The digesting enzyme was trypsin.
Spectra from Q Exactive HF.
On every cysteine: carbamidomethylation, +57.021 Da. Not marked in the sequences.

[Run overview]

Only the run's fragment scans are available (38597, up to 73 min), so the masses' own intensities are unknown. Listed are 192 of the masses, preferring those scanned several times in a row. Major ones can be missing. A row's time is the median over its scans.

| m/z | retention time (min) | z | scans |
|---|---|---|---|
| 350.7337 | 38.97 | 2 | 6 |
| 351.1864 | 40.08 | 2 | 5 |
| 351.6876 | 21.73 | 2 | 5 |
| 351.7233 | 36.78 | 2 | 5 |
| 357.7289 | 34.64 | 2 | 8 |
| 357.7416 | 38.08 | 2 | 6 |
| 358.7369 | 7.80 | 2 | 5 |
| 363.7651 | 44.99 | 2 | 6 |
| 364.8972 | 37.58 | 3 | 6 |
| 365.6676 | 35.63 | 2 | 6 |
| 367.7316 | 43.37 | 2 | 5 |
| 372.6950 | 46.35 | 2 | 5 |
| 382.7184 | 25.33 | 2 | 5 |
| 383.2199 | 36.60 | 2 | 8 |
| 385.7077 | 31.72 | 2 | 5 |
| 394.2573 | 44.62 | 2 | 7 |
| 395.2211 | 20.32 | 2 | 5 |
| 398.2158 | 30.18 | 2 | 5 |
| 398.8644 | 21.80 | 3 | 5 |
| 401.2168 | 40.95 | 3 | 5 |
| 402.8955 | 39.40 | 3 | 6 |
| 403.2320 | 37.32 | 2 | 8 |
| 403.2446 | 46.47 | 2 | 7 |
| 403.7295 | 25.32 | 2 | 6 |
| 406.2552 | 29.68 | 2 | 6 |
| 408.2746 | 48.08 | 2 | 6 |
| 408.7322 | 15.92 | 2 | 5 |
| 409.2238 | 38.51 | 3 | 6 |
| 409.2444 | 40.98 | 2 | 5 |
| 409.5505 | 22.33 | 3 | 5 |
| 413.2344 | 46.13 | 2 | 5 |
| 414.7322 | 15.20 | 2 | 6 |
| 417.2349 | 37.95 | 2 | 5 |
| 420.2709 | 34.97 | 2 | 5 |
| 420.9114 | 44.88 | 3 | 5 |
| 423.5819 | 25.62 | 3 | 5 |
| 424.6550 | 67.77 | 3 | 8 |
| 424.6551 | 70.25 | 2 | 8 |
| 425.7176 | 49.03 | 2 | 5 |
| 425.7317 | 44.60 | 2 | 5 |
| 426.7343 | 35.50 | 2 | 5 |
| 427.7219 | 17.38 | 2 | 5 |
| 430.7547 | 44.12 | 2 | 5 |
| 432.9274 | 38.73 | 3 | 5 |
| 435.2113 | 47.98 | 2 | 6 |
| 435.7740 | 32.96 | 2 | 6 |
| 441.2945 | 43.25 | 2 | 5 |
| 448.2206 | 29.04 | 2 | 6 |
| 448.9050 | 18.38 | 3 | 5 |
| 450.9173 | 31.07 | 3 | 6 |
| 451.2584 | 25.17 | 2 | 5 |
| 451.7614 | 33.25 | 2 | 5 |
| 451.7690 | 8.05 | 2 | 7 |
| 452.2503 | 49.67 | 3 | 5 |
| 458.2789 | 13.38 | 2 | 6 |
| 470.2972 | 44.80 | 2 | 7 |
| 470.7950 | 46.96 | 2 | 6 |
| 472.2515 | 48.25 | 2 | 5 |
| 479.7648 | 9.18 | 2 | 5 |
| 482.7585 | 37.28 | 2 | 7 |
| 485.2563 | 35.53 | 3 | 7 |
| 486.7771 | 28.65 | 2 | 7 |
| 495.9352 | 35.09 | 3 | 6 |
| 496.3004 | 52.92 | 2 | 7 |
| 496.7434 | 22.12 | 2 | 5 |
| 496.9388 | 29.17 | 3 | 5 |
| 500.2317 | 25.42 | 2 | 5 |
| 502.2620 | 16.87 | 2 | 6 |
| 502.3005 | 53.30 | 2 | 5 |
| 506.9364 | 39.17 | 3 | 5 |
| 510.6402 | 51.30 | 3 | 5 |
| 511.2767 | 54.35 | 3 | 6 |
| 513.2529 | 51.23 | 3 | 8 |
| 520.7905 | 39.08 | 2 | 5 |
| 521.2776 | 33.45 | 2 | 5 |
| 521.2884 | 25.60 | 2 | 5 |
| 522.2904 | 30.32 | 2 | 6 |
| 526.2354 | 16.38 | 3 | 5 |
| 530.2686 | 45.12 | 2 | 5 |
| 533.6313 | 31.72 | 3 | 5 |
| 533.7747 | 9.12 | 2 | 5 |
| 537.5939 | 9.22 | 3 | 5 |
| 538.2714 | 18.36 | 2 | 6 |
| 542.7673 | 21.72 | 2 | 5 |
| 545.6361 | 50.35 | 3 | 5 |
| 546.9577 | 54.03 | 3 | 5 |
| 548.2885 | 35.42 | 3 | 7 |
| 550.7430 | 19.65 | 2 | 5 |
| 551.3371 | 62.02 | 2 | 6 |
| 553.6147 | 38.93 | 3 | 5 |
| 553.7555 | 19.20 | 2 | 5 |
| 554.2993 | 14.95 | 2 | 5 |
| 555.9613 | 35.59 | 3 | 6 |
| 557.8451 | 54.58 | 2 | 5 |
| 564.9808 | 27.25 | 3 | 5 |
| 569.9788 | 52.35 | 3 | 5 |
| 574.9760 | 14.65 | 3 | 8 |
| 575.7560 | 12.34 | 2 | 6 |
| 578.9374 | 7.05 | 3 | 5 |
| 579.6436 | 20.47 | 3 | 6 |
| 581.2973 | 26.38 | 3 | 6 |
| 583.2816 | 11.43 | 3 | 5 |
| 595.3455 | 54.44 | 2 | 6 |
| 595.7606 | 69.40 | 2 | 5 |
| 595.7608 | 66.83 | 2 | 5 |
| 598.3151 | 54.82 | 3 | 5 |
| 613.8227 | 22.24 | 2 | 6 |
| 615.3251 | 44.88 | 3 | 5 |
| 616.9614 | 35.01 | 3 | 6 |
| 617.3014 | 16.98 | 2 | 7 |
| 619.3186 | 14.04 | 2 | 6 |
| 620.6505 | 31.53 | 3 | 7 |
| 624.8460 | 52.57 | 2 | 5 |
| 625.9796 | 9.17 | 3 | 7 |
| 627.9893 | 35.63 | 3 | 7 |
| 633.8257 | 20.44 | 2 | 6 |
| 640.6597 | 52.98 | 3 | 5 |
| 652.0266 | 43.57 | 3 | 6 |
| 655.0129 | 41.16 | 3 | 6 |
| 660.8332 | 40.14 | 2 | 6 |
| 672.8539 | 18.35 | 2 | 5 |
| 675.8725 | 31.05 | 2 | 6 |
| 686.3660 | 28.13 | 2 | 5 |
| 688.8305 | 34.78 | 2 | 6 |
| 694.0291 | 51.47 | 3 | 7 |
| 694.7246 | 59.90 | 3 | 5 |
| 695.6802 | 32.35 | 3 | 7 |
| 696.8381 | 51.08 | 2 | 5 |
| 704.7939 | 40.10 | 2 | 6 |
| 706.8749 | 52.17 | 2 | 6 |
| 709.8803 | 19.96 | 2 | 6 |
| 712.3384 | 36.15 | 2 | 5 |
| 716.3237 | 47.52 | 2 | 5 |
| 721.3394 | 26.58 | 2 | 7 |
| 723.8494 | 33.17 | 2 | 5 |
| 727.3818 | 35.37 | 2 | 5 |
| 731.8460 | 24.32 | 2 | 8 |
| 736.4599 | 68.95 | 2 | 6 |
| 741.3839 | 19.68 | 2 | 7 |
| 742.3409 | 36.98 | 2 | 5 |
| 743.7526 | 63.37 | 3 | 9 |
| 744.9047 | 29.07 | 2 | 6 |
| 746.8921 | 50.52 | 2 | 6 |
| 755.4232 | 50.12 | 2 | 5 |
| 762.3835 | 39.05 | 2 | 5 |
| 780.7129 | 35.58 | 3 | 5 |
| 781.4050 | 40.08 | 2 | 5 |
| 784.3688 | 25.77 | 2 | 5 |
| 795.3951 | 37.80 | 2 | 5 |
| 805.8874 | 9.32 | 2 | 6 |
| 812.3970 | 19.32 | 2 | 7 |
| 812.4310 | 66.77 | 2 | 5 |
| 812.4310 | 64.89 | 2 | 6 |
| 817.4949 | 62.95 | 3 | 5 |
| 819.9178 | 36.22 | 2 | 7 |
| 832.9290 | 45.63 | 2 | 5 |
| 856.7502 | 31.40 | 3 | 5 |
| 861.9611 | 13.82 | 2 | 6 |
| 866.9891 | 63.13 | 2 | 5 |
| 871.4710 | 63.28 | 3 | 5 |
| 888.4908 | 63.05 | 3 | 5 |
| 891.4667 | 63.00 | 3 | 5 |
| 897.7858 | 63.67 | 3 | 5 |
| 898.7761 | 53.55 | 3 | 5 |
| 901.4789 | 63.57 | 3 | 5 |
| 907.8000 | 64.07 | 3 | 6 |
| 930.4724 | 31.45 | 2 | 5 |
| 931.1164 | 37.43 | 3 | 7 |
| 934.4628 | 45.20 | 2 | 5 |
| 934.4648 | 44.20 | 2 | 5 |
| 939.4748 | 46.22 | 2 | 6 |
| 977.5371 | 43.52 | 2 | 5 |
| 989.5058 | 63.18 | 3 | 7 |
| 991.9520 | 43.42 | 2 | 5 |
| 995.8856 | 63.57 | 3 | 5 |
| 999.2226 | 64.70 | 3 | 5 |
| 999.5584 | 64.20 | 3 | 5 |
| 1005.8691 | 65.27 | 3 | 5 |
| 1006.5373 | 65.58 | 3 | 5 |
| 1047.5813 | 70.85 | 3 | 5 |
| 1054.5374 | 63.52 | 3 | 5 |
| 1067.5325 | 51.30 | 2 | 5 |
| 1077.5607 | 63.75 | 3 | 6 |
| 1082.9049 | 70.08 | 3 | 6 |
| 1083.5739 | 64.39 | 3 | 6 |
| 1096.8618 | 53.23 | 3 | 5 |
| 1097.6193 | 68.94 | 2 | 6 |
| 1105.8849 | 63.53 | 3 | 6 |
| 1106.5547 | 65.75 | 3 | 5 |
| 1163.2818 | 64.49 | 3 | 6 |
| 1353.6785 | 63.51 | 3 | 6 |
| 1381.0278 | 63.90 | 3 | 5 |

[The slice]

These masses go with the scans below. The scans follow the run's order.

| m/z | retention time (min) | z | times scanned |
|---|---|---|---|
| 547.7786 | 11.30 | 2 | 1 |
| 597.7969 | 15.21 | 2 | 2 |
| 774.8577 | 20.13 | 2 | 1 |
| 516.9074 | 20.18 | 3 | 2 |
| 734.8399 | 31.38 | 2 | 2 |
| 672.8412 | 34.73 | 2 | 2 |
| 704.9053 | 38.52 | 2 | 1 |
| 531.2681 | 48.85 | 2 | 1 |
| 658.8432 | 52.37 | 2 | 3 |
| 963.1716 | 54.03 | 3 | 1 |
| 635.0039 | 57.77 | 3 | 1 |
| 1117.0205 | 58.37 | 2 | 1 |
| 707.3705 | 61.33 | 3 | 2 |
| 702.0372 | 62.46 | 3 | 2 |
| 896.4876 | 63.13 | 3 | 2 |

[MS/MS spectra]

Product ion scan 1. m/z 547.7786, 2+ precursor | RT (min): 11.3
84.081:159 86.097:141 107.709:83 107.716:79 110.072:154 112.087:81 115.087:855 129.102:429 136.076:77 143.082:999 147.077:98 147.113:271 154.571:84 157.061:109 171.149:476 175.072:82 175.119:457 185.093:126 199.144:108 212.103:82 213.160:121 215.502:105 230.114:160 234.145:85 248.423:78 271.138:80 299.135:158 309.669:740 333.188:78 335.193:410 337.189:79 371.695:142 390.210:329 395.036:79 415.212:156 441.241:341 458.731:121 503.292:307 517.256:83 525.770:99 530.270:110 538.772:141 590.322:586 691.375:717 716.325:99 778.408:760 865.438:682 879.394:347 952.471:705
Call: AASSSTSLNTR (good, 90%)
Peak identities:
m/z 143.082: b_2
m/z 115.087: a_2
m/z 778.408: y_7
m/z 691.375: y_6
m/z 952.471: y_9
m/z 865.438: y_8
m/z 590.322: y_5
m/z 175.119: y_1
m/z 390.210: y_3
m/z 503.292: y_4
m/z 230.114: b_3
m/z 299.135: b_4-H2O
m/z 86.097: L/I immonium
m/z 538.772: prec-H2O^2
m/z 157.061: int. SS-H2O
m/z 147.077: int. SS-CO
m/z 175.072: int. SS
m/z 212.103: b_3-H2O
m/z 112.087: R-NH3 immonium
m/z 337.189: y_6-H2O^2

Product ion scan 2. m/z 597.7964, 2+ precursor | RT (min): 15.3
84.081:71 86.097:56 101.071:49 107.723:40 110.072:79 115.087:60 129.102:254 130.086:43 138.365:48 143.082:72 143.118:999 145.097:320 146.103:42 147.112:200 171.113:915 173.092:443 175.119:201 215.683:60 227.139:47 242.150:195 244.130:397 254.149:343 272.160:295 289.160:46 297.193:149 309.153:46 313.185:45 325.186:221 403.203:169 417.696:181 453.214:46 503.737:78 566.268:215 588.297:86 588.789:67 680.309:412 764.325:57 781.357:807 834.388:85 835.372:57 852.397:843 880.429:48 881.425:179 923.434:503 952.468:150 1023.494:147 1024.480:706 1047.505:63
Call: AVTAATNYNNR (firm, 99%)
Peak identities:
m/z 143.118: a_2
m/z 171.113: b_2
m/z 852.397: y_7
m/z 781.357: y_6
m/z 1024.480: y_9
m/z 923.434: y_8
m/z 173.092: int. TA
m/z 680.309: y_5
m/z 244.130: int. TAA
m/z 254.149: b_3-H2O
m/z 145.097: int. TA-CO
m/z 272.160: b_3
m/z 325.186: b_4-H2O
m/z 566.268: y_4
m/z 175.119: y_1
m/z 417.696: y_7-H2O^2
m/z 403.203: y_3
m/z 834.388: y_7-H2O
m/z 503.737: y_9-H2O^2
m/z 143.082: int. AA
m/z 588.789: prec-H2O^2
m/z 115.087: int. AA-CO
m/z 835.372: y_7-NH3
m/z 764.325: y_6-NH3
m/z 453.214: y_8-H2O^2
m/z 289.160: y_2
m/z 146.103: int. TA-CO+i

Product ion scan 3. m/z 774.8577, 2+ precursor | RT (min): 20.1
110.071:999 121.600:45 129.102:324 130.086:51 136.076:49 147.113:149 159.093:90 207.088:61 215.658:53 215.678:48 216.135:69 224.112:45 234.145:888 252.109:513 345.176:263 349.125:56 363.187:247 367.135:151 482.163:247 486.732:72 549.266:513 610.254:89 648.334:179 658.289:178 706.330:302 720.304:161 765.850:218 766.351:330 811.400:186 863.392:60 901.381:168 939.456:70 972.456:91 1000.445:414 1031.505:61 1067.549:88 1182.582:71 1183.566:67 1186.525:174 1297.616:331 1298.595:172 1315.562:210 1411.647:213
Call: HNDDKQYVWESK (firm, 99%)
Peak identities:
m/z 110.071: H immonium
m/z 234.145: y_2
m/z 252.109: b_2
m/z 549.266: y_4
m/z 1000.445: b_8
m/z 1297.616: y_10
m/z 766.351: prec-H2O^2+i
m/z 129.102: y_1-H2O
m/z 706.330: y_11^2
m/z 345.176: y_3-H2O
m/z 482.163: b_4
m/z 363.187: y_3
m/z 765.850: prec-H2O^2
m/z 1411.647: y_11
m/z 1315.562: b_10
m/z 811.400: y_6
m/z 648.334: y_5
m/z 658.289: b_10^2
m/z 1186.525: b_9
m/z 901.381: b_7
m/z 720.304: b_6-H2O
m/z 367.135: b_3
m/z 147.113: y_1
m/z 972.456: a_8
m/z 159.093: W immonium
m/z 610.254: b_5
m/z 1067.549: y_8
m/z 1182.582: y_9
m/z 939.456: y_7
m/z 216.135: y_2-H2O
m/z 349.125: b_3-H2O
m/z 130.086: y_1-NH3
m/z 136.076: Y immonium
m/z 224.112: a_2

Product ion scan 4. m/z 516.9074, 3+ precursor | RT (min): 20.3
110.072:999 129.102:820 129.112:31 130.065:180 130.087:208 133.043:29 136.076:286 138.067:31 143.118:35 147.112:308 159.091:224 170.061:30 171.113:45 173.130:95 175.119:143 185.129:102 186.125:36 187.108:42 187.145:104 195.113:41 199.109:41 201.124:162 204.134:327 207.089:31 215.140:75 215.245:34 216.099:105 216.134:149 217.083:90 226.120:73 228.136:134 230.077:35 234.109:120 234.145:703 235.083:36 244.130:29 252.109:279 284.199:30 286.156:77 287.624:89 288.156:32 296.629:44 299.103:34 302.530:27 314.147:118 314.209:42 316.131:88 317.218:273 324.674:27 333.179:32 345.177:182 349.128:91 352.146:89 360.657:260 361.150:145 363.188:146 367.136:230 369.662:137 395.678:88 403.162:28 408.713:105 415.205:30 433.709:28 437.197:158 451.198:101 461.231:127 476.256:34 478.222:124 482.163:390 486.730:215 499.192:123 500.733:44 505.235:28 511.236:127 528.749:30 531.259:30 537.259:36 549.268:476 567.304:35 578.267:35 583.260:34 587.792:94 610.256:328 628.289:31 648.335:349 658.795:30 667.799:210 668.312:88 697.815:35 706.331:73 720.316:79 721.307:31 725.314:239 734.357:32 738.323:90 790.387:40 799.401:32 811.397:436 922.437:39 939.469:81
The same neutral mass as scan 3, in a different charge state and at about the same time. Shared peaks include scan 3's y_1, y_2, y_3, y_4, y_5, y_6, y_7 and y_11^2.
Call: HNDDKQYVWESK (firm, 99%)
Peak identities:
m/z 110.072: H immonium
m/z 129.102: y_1-H2O
m/z 234.145: y_2
m/z 549.268: y_4
m/z 811.397: y_6
m/z 482.163: b_4
m/z 648.335: y_5
m/z 610.256: b_5
m/z 147.112: y_1
m/z 136.076: Y immonium
m/z 252.109: b_2
m/z 360.657: b_6-H2O^2
m/z 367.136: b_3
m/z 159.091: W immonium
m/z 130.087: y_1-NH3
m/z 345.177: y_3-H2O
m/z 216.134: y_2-H2O
m/z 363.188: y_3
m/z 361.150: b_6-NH3^2
m/z 369.662: b_6^2
m/z 511.236: prec-NH3^3
m/z 461.231: y_7-H2O^2
m/z 451.198: b_7^2
m/z 349.128: b_3-H2O
m/z 217.083: int. ES
m/z 738.323: b_6
m/z 316.131: int. WE
m/z 939.469: y_7
m/z 720.316: b_6-H2O
m/z 286.156: int. VW
m/z 706.331: y_11^2
m/z 296.629: b_5-H2O^2
m/z 500.733: b_8^2
m/z 922.437: y_7-NH3
m/z 235.083: b_2-NH3
m/z 697.815: y_11-NH3^2
m/z 230.077: int. ND
m/z 531.259: y_4-H2O
m/z 244.130: int. DK
m/z 403.162: int. WES
m/z 324.674: y_5^2

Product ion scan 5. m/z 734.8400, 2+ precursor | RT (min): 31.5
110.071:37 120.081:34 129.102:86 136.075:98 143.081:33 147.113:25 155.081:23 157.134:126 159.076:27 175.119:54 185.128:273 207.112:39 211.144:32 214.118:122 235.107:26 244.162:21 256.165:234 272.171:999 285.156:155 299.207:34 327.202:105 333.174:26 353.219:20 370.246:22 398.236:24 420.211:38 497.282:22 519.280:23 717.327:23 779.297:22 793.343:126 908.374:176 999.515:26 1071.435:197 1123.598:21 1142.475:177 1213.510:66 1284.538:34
Call: IAAAAYDYENDPR (firm, 99%)
Peak identities:
m/z 272.171: y_2
m/z 185.128: b_2
m/z 256.165: b_3
m/z 1071.435: y_8
m/z 1142.475: y_9
m/z 908.374: y_7
m/z 285.156: int. AAAA
m/z 157.134: a_2
m/z 793.343: y_6
m/z 214.118: int. AAA
m/z 327.202: b_4
m/z 136.075: Y immonium
m/z 1213.510: y_10
m/z 175.119: y_1
m/z 207.112: int. AY-CO
m/z 299.207: a_4
m/z 1284.538: y_11
m/z 143.081: int. AA
m/z 235.107: int. AY
m/z 398.236: b_5
m/z 370.246: a_5

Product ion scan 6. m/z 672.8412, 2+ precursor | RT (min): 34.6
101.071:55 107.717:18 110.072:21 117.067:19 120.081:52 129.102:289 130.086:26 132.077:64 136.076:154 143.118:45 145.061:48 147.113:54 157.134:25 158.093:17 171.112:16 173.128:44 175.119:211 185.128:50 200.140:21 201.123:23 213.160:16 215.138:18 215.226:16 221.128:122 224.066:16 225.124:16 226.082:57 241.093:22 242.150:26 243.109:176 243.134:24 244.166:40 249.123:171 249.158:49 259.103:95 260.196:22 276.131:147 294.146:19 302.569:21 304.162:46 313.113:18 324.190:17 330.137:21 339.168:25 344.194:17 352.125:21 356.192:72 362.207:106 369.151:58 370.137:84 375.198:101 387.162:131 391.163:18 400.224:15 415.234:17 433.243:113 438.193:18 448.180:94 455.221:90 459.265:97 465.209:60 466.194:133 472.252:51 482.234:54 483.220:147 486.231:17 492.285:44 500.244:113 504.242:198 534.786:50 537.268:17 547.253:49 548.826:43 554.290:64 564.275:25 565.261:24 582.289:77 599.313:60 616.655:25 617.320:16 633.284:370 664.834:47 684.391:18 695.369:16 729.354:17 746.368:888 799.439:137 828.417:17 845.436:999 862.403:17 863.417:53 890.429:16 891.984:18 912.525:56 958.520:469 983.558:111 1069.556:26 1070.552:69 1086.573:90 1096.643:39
Call: GSNQLLLDEAER (firm, 99%)
Peak identities:
m/z 845.436: y_7
m/z 958.520: y_8
m/z 175.119: y_1
m/z 504.242: y_4
m/z 483.220: b_5-NH3
m/z 387.162: b_4
m/z 500.244: b_5
m/z 375.198: y_3
m/z 259.103: b_3
m/z 1086.573: y_9
m/z 370.137: b_4-NH3
m/z 356.192: int. NQL
m/z 369.151: b_4-H2O
m/z 101.071: Q immonium
m/z 482.234: b_5-H2O
m/z 472.252: a_5
m/z 534.786: y_9-H2O^2
m/z 145.061: b_2
m/z 304.162: y_2
m/z 1069.556: y_9-NH3
m/z 241.093: b_3-H2O
m/z 117.067: a_2
m/z 486.231: y_4-H2O
m/z 158.093: y_1-NH3
m/z 828.417: y_7-NH3

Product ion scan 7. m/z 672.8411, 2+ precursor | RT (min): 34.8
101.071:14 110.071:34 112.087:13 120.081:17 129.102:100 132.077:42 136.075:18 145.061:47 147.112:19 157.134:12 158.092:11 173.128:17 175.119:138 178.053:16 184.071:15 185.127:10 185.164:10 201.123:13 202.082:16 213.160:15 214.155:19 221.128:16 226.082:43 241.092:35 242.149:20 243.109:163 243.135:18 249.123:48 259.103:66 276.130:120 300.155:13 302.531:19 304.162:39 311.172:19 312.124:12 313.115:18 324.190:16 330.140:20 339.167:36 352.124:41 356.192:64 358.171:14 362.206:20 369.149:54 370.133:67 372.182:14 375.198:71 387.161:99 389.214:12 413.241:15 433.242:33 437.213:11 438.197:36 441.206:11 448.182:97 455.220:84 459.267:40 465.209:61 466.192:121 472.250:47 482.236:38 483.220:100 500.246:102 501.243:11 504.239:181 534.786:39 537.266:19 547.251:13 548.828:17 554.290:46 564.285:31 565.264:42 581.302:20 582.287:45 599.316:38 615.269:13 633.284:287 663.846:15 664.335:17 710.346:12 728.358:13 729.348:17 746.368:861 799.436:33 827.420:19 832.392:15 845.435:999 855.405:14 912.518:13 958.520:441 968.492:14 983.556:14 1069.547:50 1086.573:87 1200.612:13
Same precursor as scan 6 and at about the same time. The peaks in common include scan 6's b_5, y_1, y_2, y_3, y_4, y_7, y_8 and y_9.
Call: GSNQLLLDEAER (good, 95%)
Peak identities:
m/z 845.435: y_7
m/z 958.520: y_8
m/z 504.239: y_4
m/z 243.109: int. NQ
m/z 175.119: y_1
m/z 500.246: b_5
m/z 483.220: b_5-NH3
m/z 387.161: b_4
m/z 1086.573: y_9
m/z 375.198: y_3
m/z 370.133: b_4-NH3
m/z 259.103: b_3
m/z 356.192: int. NQL
m/z 369.149: b_4-H2O
m/z 1069.547: y_9-NH3
m/z 472.250: a_5
m/z 145.061: b_2
m/z 304.162: y_2
m/z 534.786: y_9-H2O^2
m/z 482.236: b_5-H2O
m/z 241.092: b_3-H2O
m/z 242.149: int. QL
m/z 330.140: int. SNQ
m/z 827.420: y_7-H2O
m/z 214.155: int. QL-CO
m/z 202.082: int. SN
m/z 184.071: int. SN-H2O
m/z 101.071: Q immonium
m/z 358.171: y_3-NH3
m/z 1200.612: y_10
m/z 112.087: R-NH3 immonium
m/z 158.092: y_1-NH3

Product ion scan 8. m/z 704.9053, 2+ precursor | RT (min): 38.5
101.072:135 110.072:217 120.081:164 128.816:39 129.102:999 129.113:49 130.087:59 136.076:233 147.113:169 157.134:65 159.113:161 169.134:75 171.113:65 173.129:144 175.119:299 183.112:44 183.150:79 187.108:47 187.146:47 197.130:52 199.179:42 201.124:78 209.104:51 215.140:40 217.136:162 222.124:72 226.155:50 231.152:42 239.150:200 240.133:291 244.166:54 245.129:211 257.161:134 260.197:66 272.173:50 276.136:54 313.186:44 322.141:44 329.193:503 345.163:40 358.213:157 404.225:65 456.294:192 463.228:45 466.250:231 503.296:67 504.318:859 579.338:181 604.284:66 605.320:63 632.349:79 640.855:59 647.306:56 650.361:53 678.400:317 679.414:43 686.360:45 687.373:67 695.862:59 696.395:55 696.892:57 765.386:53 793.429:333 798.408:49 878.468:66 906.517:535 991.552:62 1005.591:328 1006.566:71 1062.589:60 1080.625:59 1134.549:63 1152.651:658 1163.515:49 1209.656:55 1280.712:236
Call: no peptide assigned

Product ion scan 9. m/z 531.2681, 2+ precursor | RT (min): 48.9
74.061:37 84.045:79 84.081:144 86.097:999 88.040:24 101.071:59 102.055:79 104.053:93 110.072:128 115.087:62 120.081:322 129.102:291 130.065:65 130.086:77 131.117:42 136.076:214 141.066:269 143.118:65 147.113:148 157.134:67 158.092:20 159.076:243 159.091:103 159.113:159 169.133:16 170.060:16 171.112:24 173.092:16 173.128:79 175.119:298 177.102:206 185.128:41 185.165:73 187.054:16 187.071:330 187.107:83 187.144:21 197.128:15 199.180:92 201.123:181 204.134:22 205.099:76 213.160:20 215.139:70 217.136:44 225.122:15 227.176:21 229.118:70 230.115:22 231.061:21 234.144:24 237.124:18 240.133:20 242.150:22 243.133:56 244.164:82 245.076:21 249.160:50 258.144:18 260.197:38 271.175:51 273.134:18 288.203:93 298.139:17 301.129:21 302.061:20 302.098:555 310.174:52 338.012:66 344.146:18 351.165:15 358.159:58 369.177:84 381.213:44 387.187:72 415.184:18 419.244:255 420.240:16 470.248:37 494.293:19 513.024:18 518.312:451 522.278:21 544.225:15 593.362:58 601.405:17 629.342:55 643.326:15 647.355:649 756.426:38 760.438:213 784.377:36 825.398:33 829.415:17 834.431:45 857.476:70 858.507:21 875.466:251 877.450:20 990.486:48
Call: ADDLEVMLR (firm, 99%)
Peak identities:
m/z 86.097: L/I immonium
m/z 647.355: y_5
m/z 302.098: b_3
m/z 518.312: y_4
m/z 187.071: b_2
m/z 175.119: y_1
m/z 419.244: y_3
m/z 875.466: y_7
m/z 159.076: a_2
m/z 760.438: y_6
m/z 201.123: int. DL-CO
m/z 288.203: y_2
m/z 104.053: M immonium
m/z 84.045: E-H2O immonium
m/z 102.055: E immonium
m/z 387.187: a_4
m/z 229.118: int. DL
m/z 215.139: int. LE-CO
m/z 358.159: int. DLE
m/z 243.133: int. LE
m/z 629.342: y_5-H2O
m/z 271.175: y_2-NH3
m/z 990.486: y_8
m/z 88.040: D immonium
m/z 231.061: int. DD
m/z 158.092: y_1-NH3
m/z 344.146: int. DDL
m/z 415.184: b_4
m/z 544.225: b_5
m/z 225.122: int. LE-H2O

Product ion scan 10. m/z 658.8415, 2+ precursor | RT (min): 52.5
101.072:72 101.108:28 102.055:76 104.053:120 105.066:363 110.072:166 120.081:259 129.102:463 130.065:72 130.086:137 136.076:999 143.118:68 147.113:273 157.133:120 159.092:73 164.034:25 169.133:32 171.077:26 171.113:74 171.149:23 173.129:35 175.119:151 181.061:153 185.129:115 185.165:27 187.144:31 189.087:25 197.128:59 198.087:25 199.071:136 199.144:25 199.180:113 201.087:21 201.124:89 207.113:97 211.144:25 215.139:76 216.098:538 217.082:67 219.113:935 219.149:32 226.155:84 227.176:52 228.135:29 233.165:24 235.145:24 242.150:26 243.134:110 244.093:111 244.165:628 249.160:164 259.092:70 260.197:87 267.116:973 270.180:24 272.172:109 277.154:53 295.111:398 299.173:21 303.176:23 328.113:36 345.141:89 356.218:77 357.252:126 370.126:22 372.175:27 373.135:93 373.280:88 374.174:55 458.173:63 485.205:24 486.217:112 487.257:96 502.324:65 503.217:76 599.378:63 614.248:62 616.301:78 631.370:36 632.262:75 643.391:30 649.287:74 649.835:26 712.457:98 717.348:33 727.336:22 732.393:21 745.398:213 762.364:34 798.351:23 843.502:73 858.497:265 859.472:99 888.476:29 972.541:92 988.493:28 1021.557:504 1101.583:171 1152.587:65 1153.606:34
Call: YMYLNEEILK picked at isotope +1 (good, 90%)
Peak identities:
m/z 136.076: Y immonium
m/z 267.116: a_2
m/z 1021.557: y_8
m/z 129.102: y_1-H2O
m/z 295.111: b_2
m/z 147.113: y_1
m/z 858.497: y_7
m/z 130.086: y_1-NH3
m/z 104.053: M immonium
m/z 486.217: int. LNEE
m/z 373.135: int. NEE
m/z 373.280: y_3
m/z 260.197: y_2
m/z 356.218: int. EIL
m/z 102.055: E immonium
m/z 502.324: y_4
m/z 1152.587: y_9
m/z 458.173: b_3
m/z 631.370: y_5
m/z 101.108: K immonium
m/z 372.175: int. EEI

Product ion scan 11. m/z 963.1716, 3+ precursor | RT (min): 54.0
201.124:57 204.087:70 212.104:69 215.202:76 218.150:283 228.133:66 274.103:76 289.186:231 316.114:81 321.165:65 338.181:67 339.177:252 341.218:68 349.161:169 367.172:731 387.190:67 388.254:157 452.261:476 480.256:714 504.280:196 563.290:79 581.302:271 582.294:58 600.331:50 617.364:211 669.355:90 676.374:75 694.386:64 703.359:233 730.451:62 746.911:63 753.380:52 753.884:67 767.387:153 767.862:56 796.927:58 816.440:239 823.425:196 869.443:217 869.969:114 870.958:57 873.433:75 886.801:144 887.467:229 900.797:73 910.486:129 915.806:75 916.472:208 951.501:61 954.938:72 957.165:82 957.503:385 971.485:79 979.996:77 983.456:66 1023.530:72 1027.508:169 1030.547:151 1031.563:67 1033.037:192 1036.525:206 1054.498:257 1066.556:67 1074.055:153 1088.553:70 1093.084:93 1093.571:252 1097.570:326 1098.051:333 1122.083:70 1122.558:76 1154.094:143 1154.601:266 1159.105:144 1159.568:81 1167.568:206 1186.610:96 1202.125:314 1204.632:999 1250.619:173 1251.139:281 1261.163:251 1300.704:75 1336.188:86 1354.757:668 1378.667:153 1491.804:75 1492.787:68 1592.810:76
Call: AASHITLECALQTHPNITIIGEEVAAK (firm, 99%)
Peak identities:
m/z 1204.632: y_22^2
m/z 367.172: b_4
m/z 480.256: b_5
m/z 1354.757: y_13
m/z 452.261: a_5
m/z 957.503: prec-NH3^3
m/z 1097.570: y_20^2
m/z 218.150: y_2
m/z 581.302: b_6
m/z 1154.601: y_21^2+i
m/z 1054.498: b_10
m/z 339.177: a_4
m/z 1261.163: y_23^2
m/z 816.440: y_8
m/z 703.359: y_7
m/z 289.186: y_3
m/z 1036.525: b_19^2
m/z 1167.568: b_11
m/z 823.425: b_8
m/z 1033.037: y_19^2
m/z 1250.619: b_23^2
m/z 349.161: b_4-H2O
m/z 1027.508: b_19-H2O^2
m/z 388.254: y_4
m/z 767.387: b_14^2
m/z 1378.667: b_13-H2O
m/z 886.801: y_24^3
m/z 1154.094: y_21^2
m/z 1093.084: b_20^2
m/z 957.165: prec-H2O^3
m/z 316.114: int. GEE
m/z 971.485: b_18-NH3^2
m/z 563.290: b_6-H2O
m/z 979.996: b_18^2
m/z 915.806: y_25^3
m/z 676.374: b_7-H2O
m/z 1491.804: y_14
m/z 1088.553: y_20-H2O^2
m/z 212.104: b_3-H2O
m/z 338.181: int. SHI
m/z 983.456: b_9
m/z 228.133: int. NI
m/z 694.386: b_7
m/z 796.927: y_15^2
m/z 201.124: y_2-NH3

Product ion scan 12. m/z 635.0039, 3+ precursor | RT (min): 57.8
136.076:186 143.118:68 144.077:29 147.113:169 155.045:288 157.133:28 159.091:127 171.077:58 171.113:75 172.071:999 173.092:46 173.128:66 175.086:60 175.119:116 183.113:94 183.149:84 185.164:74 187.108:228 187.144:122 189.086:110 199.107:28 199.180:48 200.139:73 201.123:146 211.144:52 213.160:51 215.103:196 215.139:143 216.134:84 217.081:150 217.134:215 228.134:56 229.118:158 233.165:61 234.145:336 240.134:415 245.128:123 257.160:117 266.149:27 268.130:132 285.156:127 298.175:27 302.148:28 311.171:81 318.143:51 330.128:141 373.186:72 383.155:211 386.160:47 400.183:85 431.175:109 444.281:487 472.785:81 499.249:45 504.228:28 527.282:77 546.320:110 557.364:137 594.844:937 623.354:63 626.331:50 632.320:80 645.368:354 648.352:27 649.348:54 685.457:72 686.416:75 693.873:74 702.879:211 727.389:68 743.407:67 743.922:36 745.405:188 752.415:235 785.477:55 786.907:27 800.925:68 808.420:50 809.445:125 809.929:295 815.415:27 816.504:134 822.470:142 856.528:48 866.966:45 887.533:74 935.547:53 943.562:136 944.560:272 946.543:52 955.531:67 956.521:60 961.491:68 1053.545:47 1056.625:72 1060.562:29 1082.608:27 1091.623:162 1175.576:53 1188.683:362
Call: GNIN(+0.98)VDTPFGAMKLPISK (firm, 99%)
Peak identities:
m/z 172.071: b_2
m/z 594.844: y_11^2
m/z 444.281: y_4
m/z 1188.683: y_11
m/z 645.368: y_12^2
m/z 234.145: y_2
m/z 809.929: y_15^2
m/z 155.045: b_2-NH3
m/z 944.560: y_9
m/z 752.415: y_14^2
m/z 187.108: int. N(+0.98)V-CO
m/z 217.134: int. PF-CO
m/z 702.879: y_13^2
m/z 383.155: b_4-NH3
m/z 215.103: int. N(+0.98)V
m/z 147.113: y_1
m/z 1091.623: y_10
m/z 229.118: int. IN(+0.98)
m/z 217.081: int. DT
m/z 201.123: int. IS
m/z 330.128: int. N(+0.98)VD
m/z 557.364: y_5
m/z 816.504: y_7
m/z 268.130: b_3-NH3
m/z 285.156: b_3
m/z 245.128: int. PF
m/z 257.160: a_3
m/z 546.320: y_10^2
m/z 189.086: int. DT-CO
m/z 431.175: int. N(+0.98)VDT
m/z 183.113: int. IS-H2O
m/z 400.183: b_4
m/z 183.149: int. LP-CO
m/z 216.134: y_2-H2O
m/z 472.785: y_9^2
m/z 632.320: int. PFGAMK
m/z 171.113: int. TP-CO
m/z 693.873: y_13-H2O^2
m/z 887.533: y_8
m/z 200.139: int. NI-CO
m/z 685.457: y_6
m/z 373.186: int. PFGA
m/z 800.925: y_15-H2O^2
m/z 743.407: y_14-H2O^2
m/z 173.128: int. IS-CO
m/z 228.134: int. NI
m/z 211.144: int. LP
m/z 499.249: b_5
m/z 144.077: a_2
m/z 504.228: int. PFGAM
m/z 302.148: int. PFG
m/z 199.107: int. TP
m/z 298.175: int. PIS

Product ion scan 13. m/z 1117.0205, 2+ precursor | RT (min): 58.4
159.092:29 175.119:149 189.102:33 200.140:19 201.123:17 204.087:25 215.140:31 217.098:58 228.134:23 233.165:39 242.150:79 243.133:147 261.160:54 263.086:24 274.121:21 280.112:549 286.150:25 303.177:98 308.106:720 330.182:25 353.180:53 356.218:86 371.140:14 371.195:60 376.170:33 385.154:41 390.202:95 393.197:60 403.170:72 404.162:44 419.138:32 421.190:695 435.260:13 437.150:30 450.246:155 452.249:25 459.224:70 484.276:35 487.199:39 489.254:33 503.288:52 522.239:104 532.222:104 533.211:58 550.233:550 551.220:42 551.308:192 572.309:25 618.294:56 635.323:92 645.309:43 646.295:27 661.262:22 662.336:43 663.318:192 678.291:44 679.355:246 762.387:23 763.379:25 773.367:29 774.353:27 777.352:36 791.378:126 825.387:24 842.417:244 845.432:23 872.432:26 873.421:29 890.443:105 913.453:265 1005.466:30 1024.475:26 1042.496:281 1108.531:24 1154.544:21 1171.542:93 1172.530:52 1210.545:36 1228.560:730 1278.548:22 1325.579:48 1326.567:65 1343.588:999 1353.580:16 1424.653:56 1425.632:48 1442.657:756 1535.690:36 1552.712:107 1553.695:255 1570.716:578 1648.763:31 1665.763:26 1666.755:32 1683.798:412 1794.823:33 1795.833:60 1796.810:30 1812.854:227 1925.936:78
Call: CFLELQVDGEEAYQTFQR (firm, 99%)
Peak identities:
m/z 1343.588: y_11
m/z 1442.657: y_12
m/z 1228.560: y_10
m/z 308.106: b_2
m/z 421.190: b_3
m/z 1570.716: y_13
m/z 550.233: b_4
m/z 280.112: a_2
m/z 1683.798: y_14
m/z 1042.496: y_8
m/z 913.453: y_7
m/z 1553.695: y_13-NH3
m/z 679.355: y_5
m/z 842.417: y_6
m/z 1812.854: y_15
m/z 663.318: b_5
m/z 450.246: y_3
m/z 175.119: y_1
m/z 243.133: int. LE
m/z 791.378: b_6
m/z 1552.712: y_13-H2O
m/z 890.443: b_7
m/z 522.239: a_4
m/z 532.222: b_4-H2O
m/z 303.177: y_2
m/z 390.202: int. FLE
m/z 1171.542: y_9
m/z 635.323: a_5
m/z 356.218: int. LEL
m/z 242.150: int. LQ
m/z 1925.936: y_16
m/z 1326.567: y_11-NH3
m/z 393.197: a_3
m/z 1795.833: y_15-H2O+i
m/z 371.195: int. ELQ
m/z 1424.653: y_12-H2O
m/z 261.160: int. FL
m/z 353.180: int. ELQ-H2O
m/z 503.288: int. FLEL
m/z 1325.579: y_11-H2O
m/z 1425.632: y_12-NH3
m/z 645.309: b_5-H2O
m/z 233.165: int. FL-CO
m/z 777.352: y_13-NH3^2
m/z 1210.545: y_10-H2O
m/z 484.276: int. LELQ
m/z 1794.823: y_15-H2O
m/z 215.140: int. LE-CO
m/z 1005.466: b_8
m/z 773.367: b_6-H2O
m/z 873.421: b_7-NH3
m/z 774.353: b_6-NH3
m/z 872.432: b_7-H2O
m/z 763.379: a_6
m/z 286.150: y_2-NH3
m/z 825.387: y_6-NH3
m/z 228.134: int. QV
m/z 200.140: int. QV-CO

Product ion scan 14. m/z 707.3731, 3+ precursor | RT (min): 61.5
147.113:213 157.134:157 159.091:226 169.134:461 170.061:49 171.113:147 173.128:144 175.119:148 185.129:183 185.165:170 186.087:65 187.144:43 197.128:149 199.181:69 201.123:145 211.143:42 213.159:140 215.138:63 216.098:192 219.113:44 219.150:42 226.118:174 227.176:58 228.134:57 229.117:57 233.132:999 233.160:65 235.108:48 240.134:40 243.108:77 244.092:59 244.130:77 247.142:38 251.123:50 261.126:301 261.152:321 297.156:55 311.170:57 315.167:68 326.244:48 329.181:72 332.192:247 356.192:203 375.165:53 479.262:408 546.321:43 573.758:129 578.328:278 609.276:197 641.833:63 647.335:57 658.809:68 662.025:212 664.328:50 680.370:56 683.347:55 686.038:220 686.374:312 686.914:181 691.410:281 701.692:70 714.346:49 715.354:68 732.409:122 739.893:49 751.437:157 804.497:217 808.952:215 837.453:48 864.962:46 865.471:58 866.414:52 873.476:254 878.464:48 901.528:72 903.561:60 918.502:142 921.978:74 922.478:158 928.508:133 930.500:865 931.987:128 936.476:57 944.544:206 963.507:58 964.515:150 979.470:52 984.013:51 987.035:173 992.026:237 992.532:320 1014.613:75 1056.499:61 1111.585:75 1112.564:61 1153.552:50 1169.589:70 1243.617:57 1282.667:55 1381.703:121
Call: M(+15.99)LNEDELREAVLLVFANK (firm, 99%)
Peak identities:
m/z 233.132: a_2
m/z 479.262: y_4
m/z 261.152: y_2
m/z 686.374: prec-CH4SO^3+i
m/z 261.126: b_2
m/z 691.410: y_6
m/z 578.328: y_5
m/z 873.476: y_15^2
m/z 332.192: y_3
m/z 686.038: prec-CH4SO^3
m/z 804.497: y_7
m/z 808.952: y_14^2
m/z 147.113: y_1
m/z 609.276: b_10^2
m/z 216.098: int. NE-CO
m/z 686.914: y_12^2
m/z 987.035: y_17^2
m/z 185.165: int. VL-CO
m/z 922.478: b_16-NH3^2+i
m/z 751.437: y_13^2
m/z 197.128: b_2-CH4SO
m/z 171.113: int. AV
m/z 213.159: int. VL
m/z 573.758: b_9^2
m/z 244.130: y_2-NH3
m/z 921.978: b_16-NH3^2
m/z 701.692: prec-NH3^3
m/z 199.181: int. LL-CO
m/z 715.354: b_12^2
m/z 658.809: b_11^2
m/z 315.167: y_3-NH3
m/z 186.087: int. AN
m/z 903.561: y_8
m/z 244.092: int. NE
m/z 227.176: int. LL
m/z 865.471: y_15-NH3^2+i
m/z 228.134: int. LN
m/z 311.170: b_3-CH4SO
m/z 375.165: b_3
m/z 1153.552: b_10-CH4SO
m/z 326.244: int. VLL
m/z 864.962: y_15-NH3^2
m/z 219.113: int. FA
m/z 219.150: int. VF-CO
m/z 240.134: y_4^2
m/z 247.142: int. VF

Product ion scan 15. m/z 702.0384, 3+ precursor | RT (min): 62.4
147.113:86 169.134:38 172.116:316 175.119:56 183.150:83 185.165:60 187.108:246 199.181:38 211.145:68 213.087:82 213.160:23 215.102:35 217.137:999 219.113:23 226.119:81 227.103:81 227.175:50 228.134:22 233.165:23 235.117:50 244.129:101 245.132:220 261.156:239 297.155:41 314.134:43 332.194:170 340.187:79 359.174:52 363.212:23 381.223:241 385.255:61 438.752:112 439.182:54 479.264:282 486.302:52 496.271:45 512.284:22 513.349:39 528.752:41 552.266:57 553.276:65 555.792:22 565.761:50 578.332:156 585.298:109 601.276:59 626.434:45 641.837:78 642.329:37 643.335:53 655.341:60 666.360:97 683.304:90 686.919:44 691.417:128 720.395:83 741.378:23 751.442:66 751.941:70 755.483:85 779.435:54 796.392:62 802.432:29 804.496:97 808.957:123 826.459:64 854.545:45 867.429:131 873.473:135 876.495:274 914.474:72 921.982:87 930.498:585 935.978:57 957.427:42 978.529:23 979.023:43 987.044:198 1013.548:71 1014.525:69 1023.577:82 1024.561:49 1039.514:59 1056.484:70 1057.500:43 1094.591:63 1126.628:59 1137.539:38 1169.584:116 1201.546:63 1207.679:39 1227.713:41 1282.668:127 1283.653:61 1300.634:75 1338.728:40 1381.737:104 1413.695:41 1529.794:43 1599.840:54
Relative to scan 14, this peptide measures about 16.00 Da lighter. Shared peaks include scan 14's y_5, y_6, y_7, y_12^2, y_13^2, y_14^2, y_15^2 and y_17^2. Moved by the same mass, divided by the ion's charge: scan 14's b_9^2 to 565.761, b_10^2 to 601.276.
Call: MLNEDELREAVLLVFANK (firm, 99%)
Peak identities:
m/z 217.137: a_2
m/z 930.498: y_16^2
m/z 479.264: y_4
m/z 261.156: y_2
m/z 245.132: b_2
m/z 987.044: y_17^2
m/z 332.194: y_3
m/z 578.332: y_5
m/z 873.473: y_15^2
m/z 691.417: y_6
m/z 808.957: y_14^2
m/z 244.129: y_2-NH3
m/z 804.496: y_7
m/z 921.982: y_16-NH3^2
m/z 147.113: y_1
m/z 1300.634: b_11
m/z 751.941: y_13^2+i
m/z 751.442: y_13^2
m/z 1201.546: b_10
m/z 185.165: int. VL-CO
m/z 601.276: b_10^2
m/z 359.174: b_3
m/z 227.175: int. LL
m/z 565.761: b_9^2
m/z 686.919: y_12^2
m/z 979.023: y_17-NH3^2+i
m/z 1413.695: b_12
m/z 199.181: int. LL-CO
m/z 219.113: int. FA
m/z 978.529: y_17-NH3^2
m/z 213.160: int. VL
m/z 228.134: int. LN

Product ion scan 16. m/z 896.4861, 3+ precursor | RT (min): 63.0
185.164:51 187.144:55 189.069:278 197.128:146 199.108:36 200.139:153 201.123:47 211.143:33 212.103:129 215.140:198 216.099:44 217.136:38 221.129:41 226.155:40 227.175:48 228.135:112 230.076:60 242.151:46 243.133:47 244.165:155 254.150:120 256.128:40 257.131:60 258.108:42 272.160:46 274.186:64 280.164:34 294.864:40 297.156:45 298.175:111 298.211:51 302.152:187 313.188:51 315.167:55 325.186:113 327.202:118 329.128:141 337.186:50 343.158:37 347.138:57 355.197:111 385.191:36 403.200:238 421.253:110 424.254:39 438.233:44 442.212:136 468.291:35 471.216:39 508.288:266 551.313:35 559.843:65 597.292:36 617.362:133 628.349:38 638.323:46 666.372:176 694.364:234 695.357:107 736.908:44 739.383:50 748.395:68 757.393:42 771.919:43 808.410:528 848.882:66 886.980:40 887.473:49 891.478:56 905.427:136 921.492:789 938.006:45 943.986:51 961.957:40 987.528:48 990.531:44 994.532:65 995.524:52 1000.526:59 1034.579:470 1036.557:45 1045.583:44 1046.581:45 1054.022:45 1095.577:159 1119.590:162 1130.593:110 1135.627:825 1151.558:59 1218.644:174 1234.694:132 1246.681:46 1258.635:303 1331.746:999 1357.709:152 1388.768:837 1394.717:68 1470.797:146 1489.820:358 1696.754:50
Call: GDGLGAEIVGTFVLVYTVFSATDAKR picked at isotope +1 (good, 90%)
Peak identities:
m/z 1135.627: y_21-NH3^2
m/z 1258.635: y_11
m/z 1095.577: y_10
m/z 1357.709: y_12
m/z 1470.797: y_13
m/z 748.395: y_7
m/z 994.532: y_9
m/z 230.076: b_3
m/z 315.167: a_4
m/z 987.528: y_18^2
m/z 938.006: y_17^2
m/z 471.216: b_6
m/z 343.158: b_4

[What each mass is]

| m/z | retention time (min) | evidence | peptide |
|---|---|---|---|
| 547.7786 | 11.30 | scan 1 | AASSSTSLNTR |
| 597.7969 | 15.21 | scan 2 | AVTAATNYNNR |
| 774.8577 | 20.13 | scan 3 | HNDDKQYVWESK |
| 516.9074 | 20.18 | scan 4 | HNDDKQYVWESK |
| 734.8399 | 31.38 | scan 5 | IAAAAYDYENDPR |
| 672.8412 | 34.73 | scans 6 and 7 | GSNQLLLDEAER |
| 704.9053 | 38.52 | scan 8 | unknown |
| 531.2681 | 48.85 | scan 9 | ADDLEVMLR |
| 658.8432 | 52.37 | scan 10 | YMYLNEEILK picked at isotope +1 |
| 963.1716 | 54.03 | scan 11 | AASHITLECALQTHPNITIIGEEVAAK |
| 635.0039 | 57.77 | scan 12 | GNIN(+0.98)VDTPFGAMKLPISK |
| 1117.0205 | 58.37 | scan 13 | CFLELQVDGEEAYQTFQR |
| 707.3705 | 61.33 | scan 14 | M(+15.99)LNEDELREAVLLVFANK |
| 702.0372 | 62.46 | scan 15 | MLNEDELREAVLLVFANK |
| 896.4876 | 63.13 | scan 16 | GDGLGAEIVGTFVLVYTVFSATDAKR picked at isotope +1 |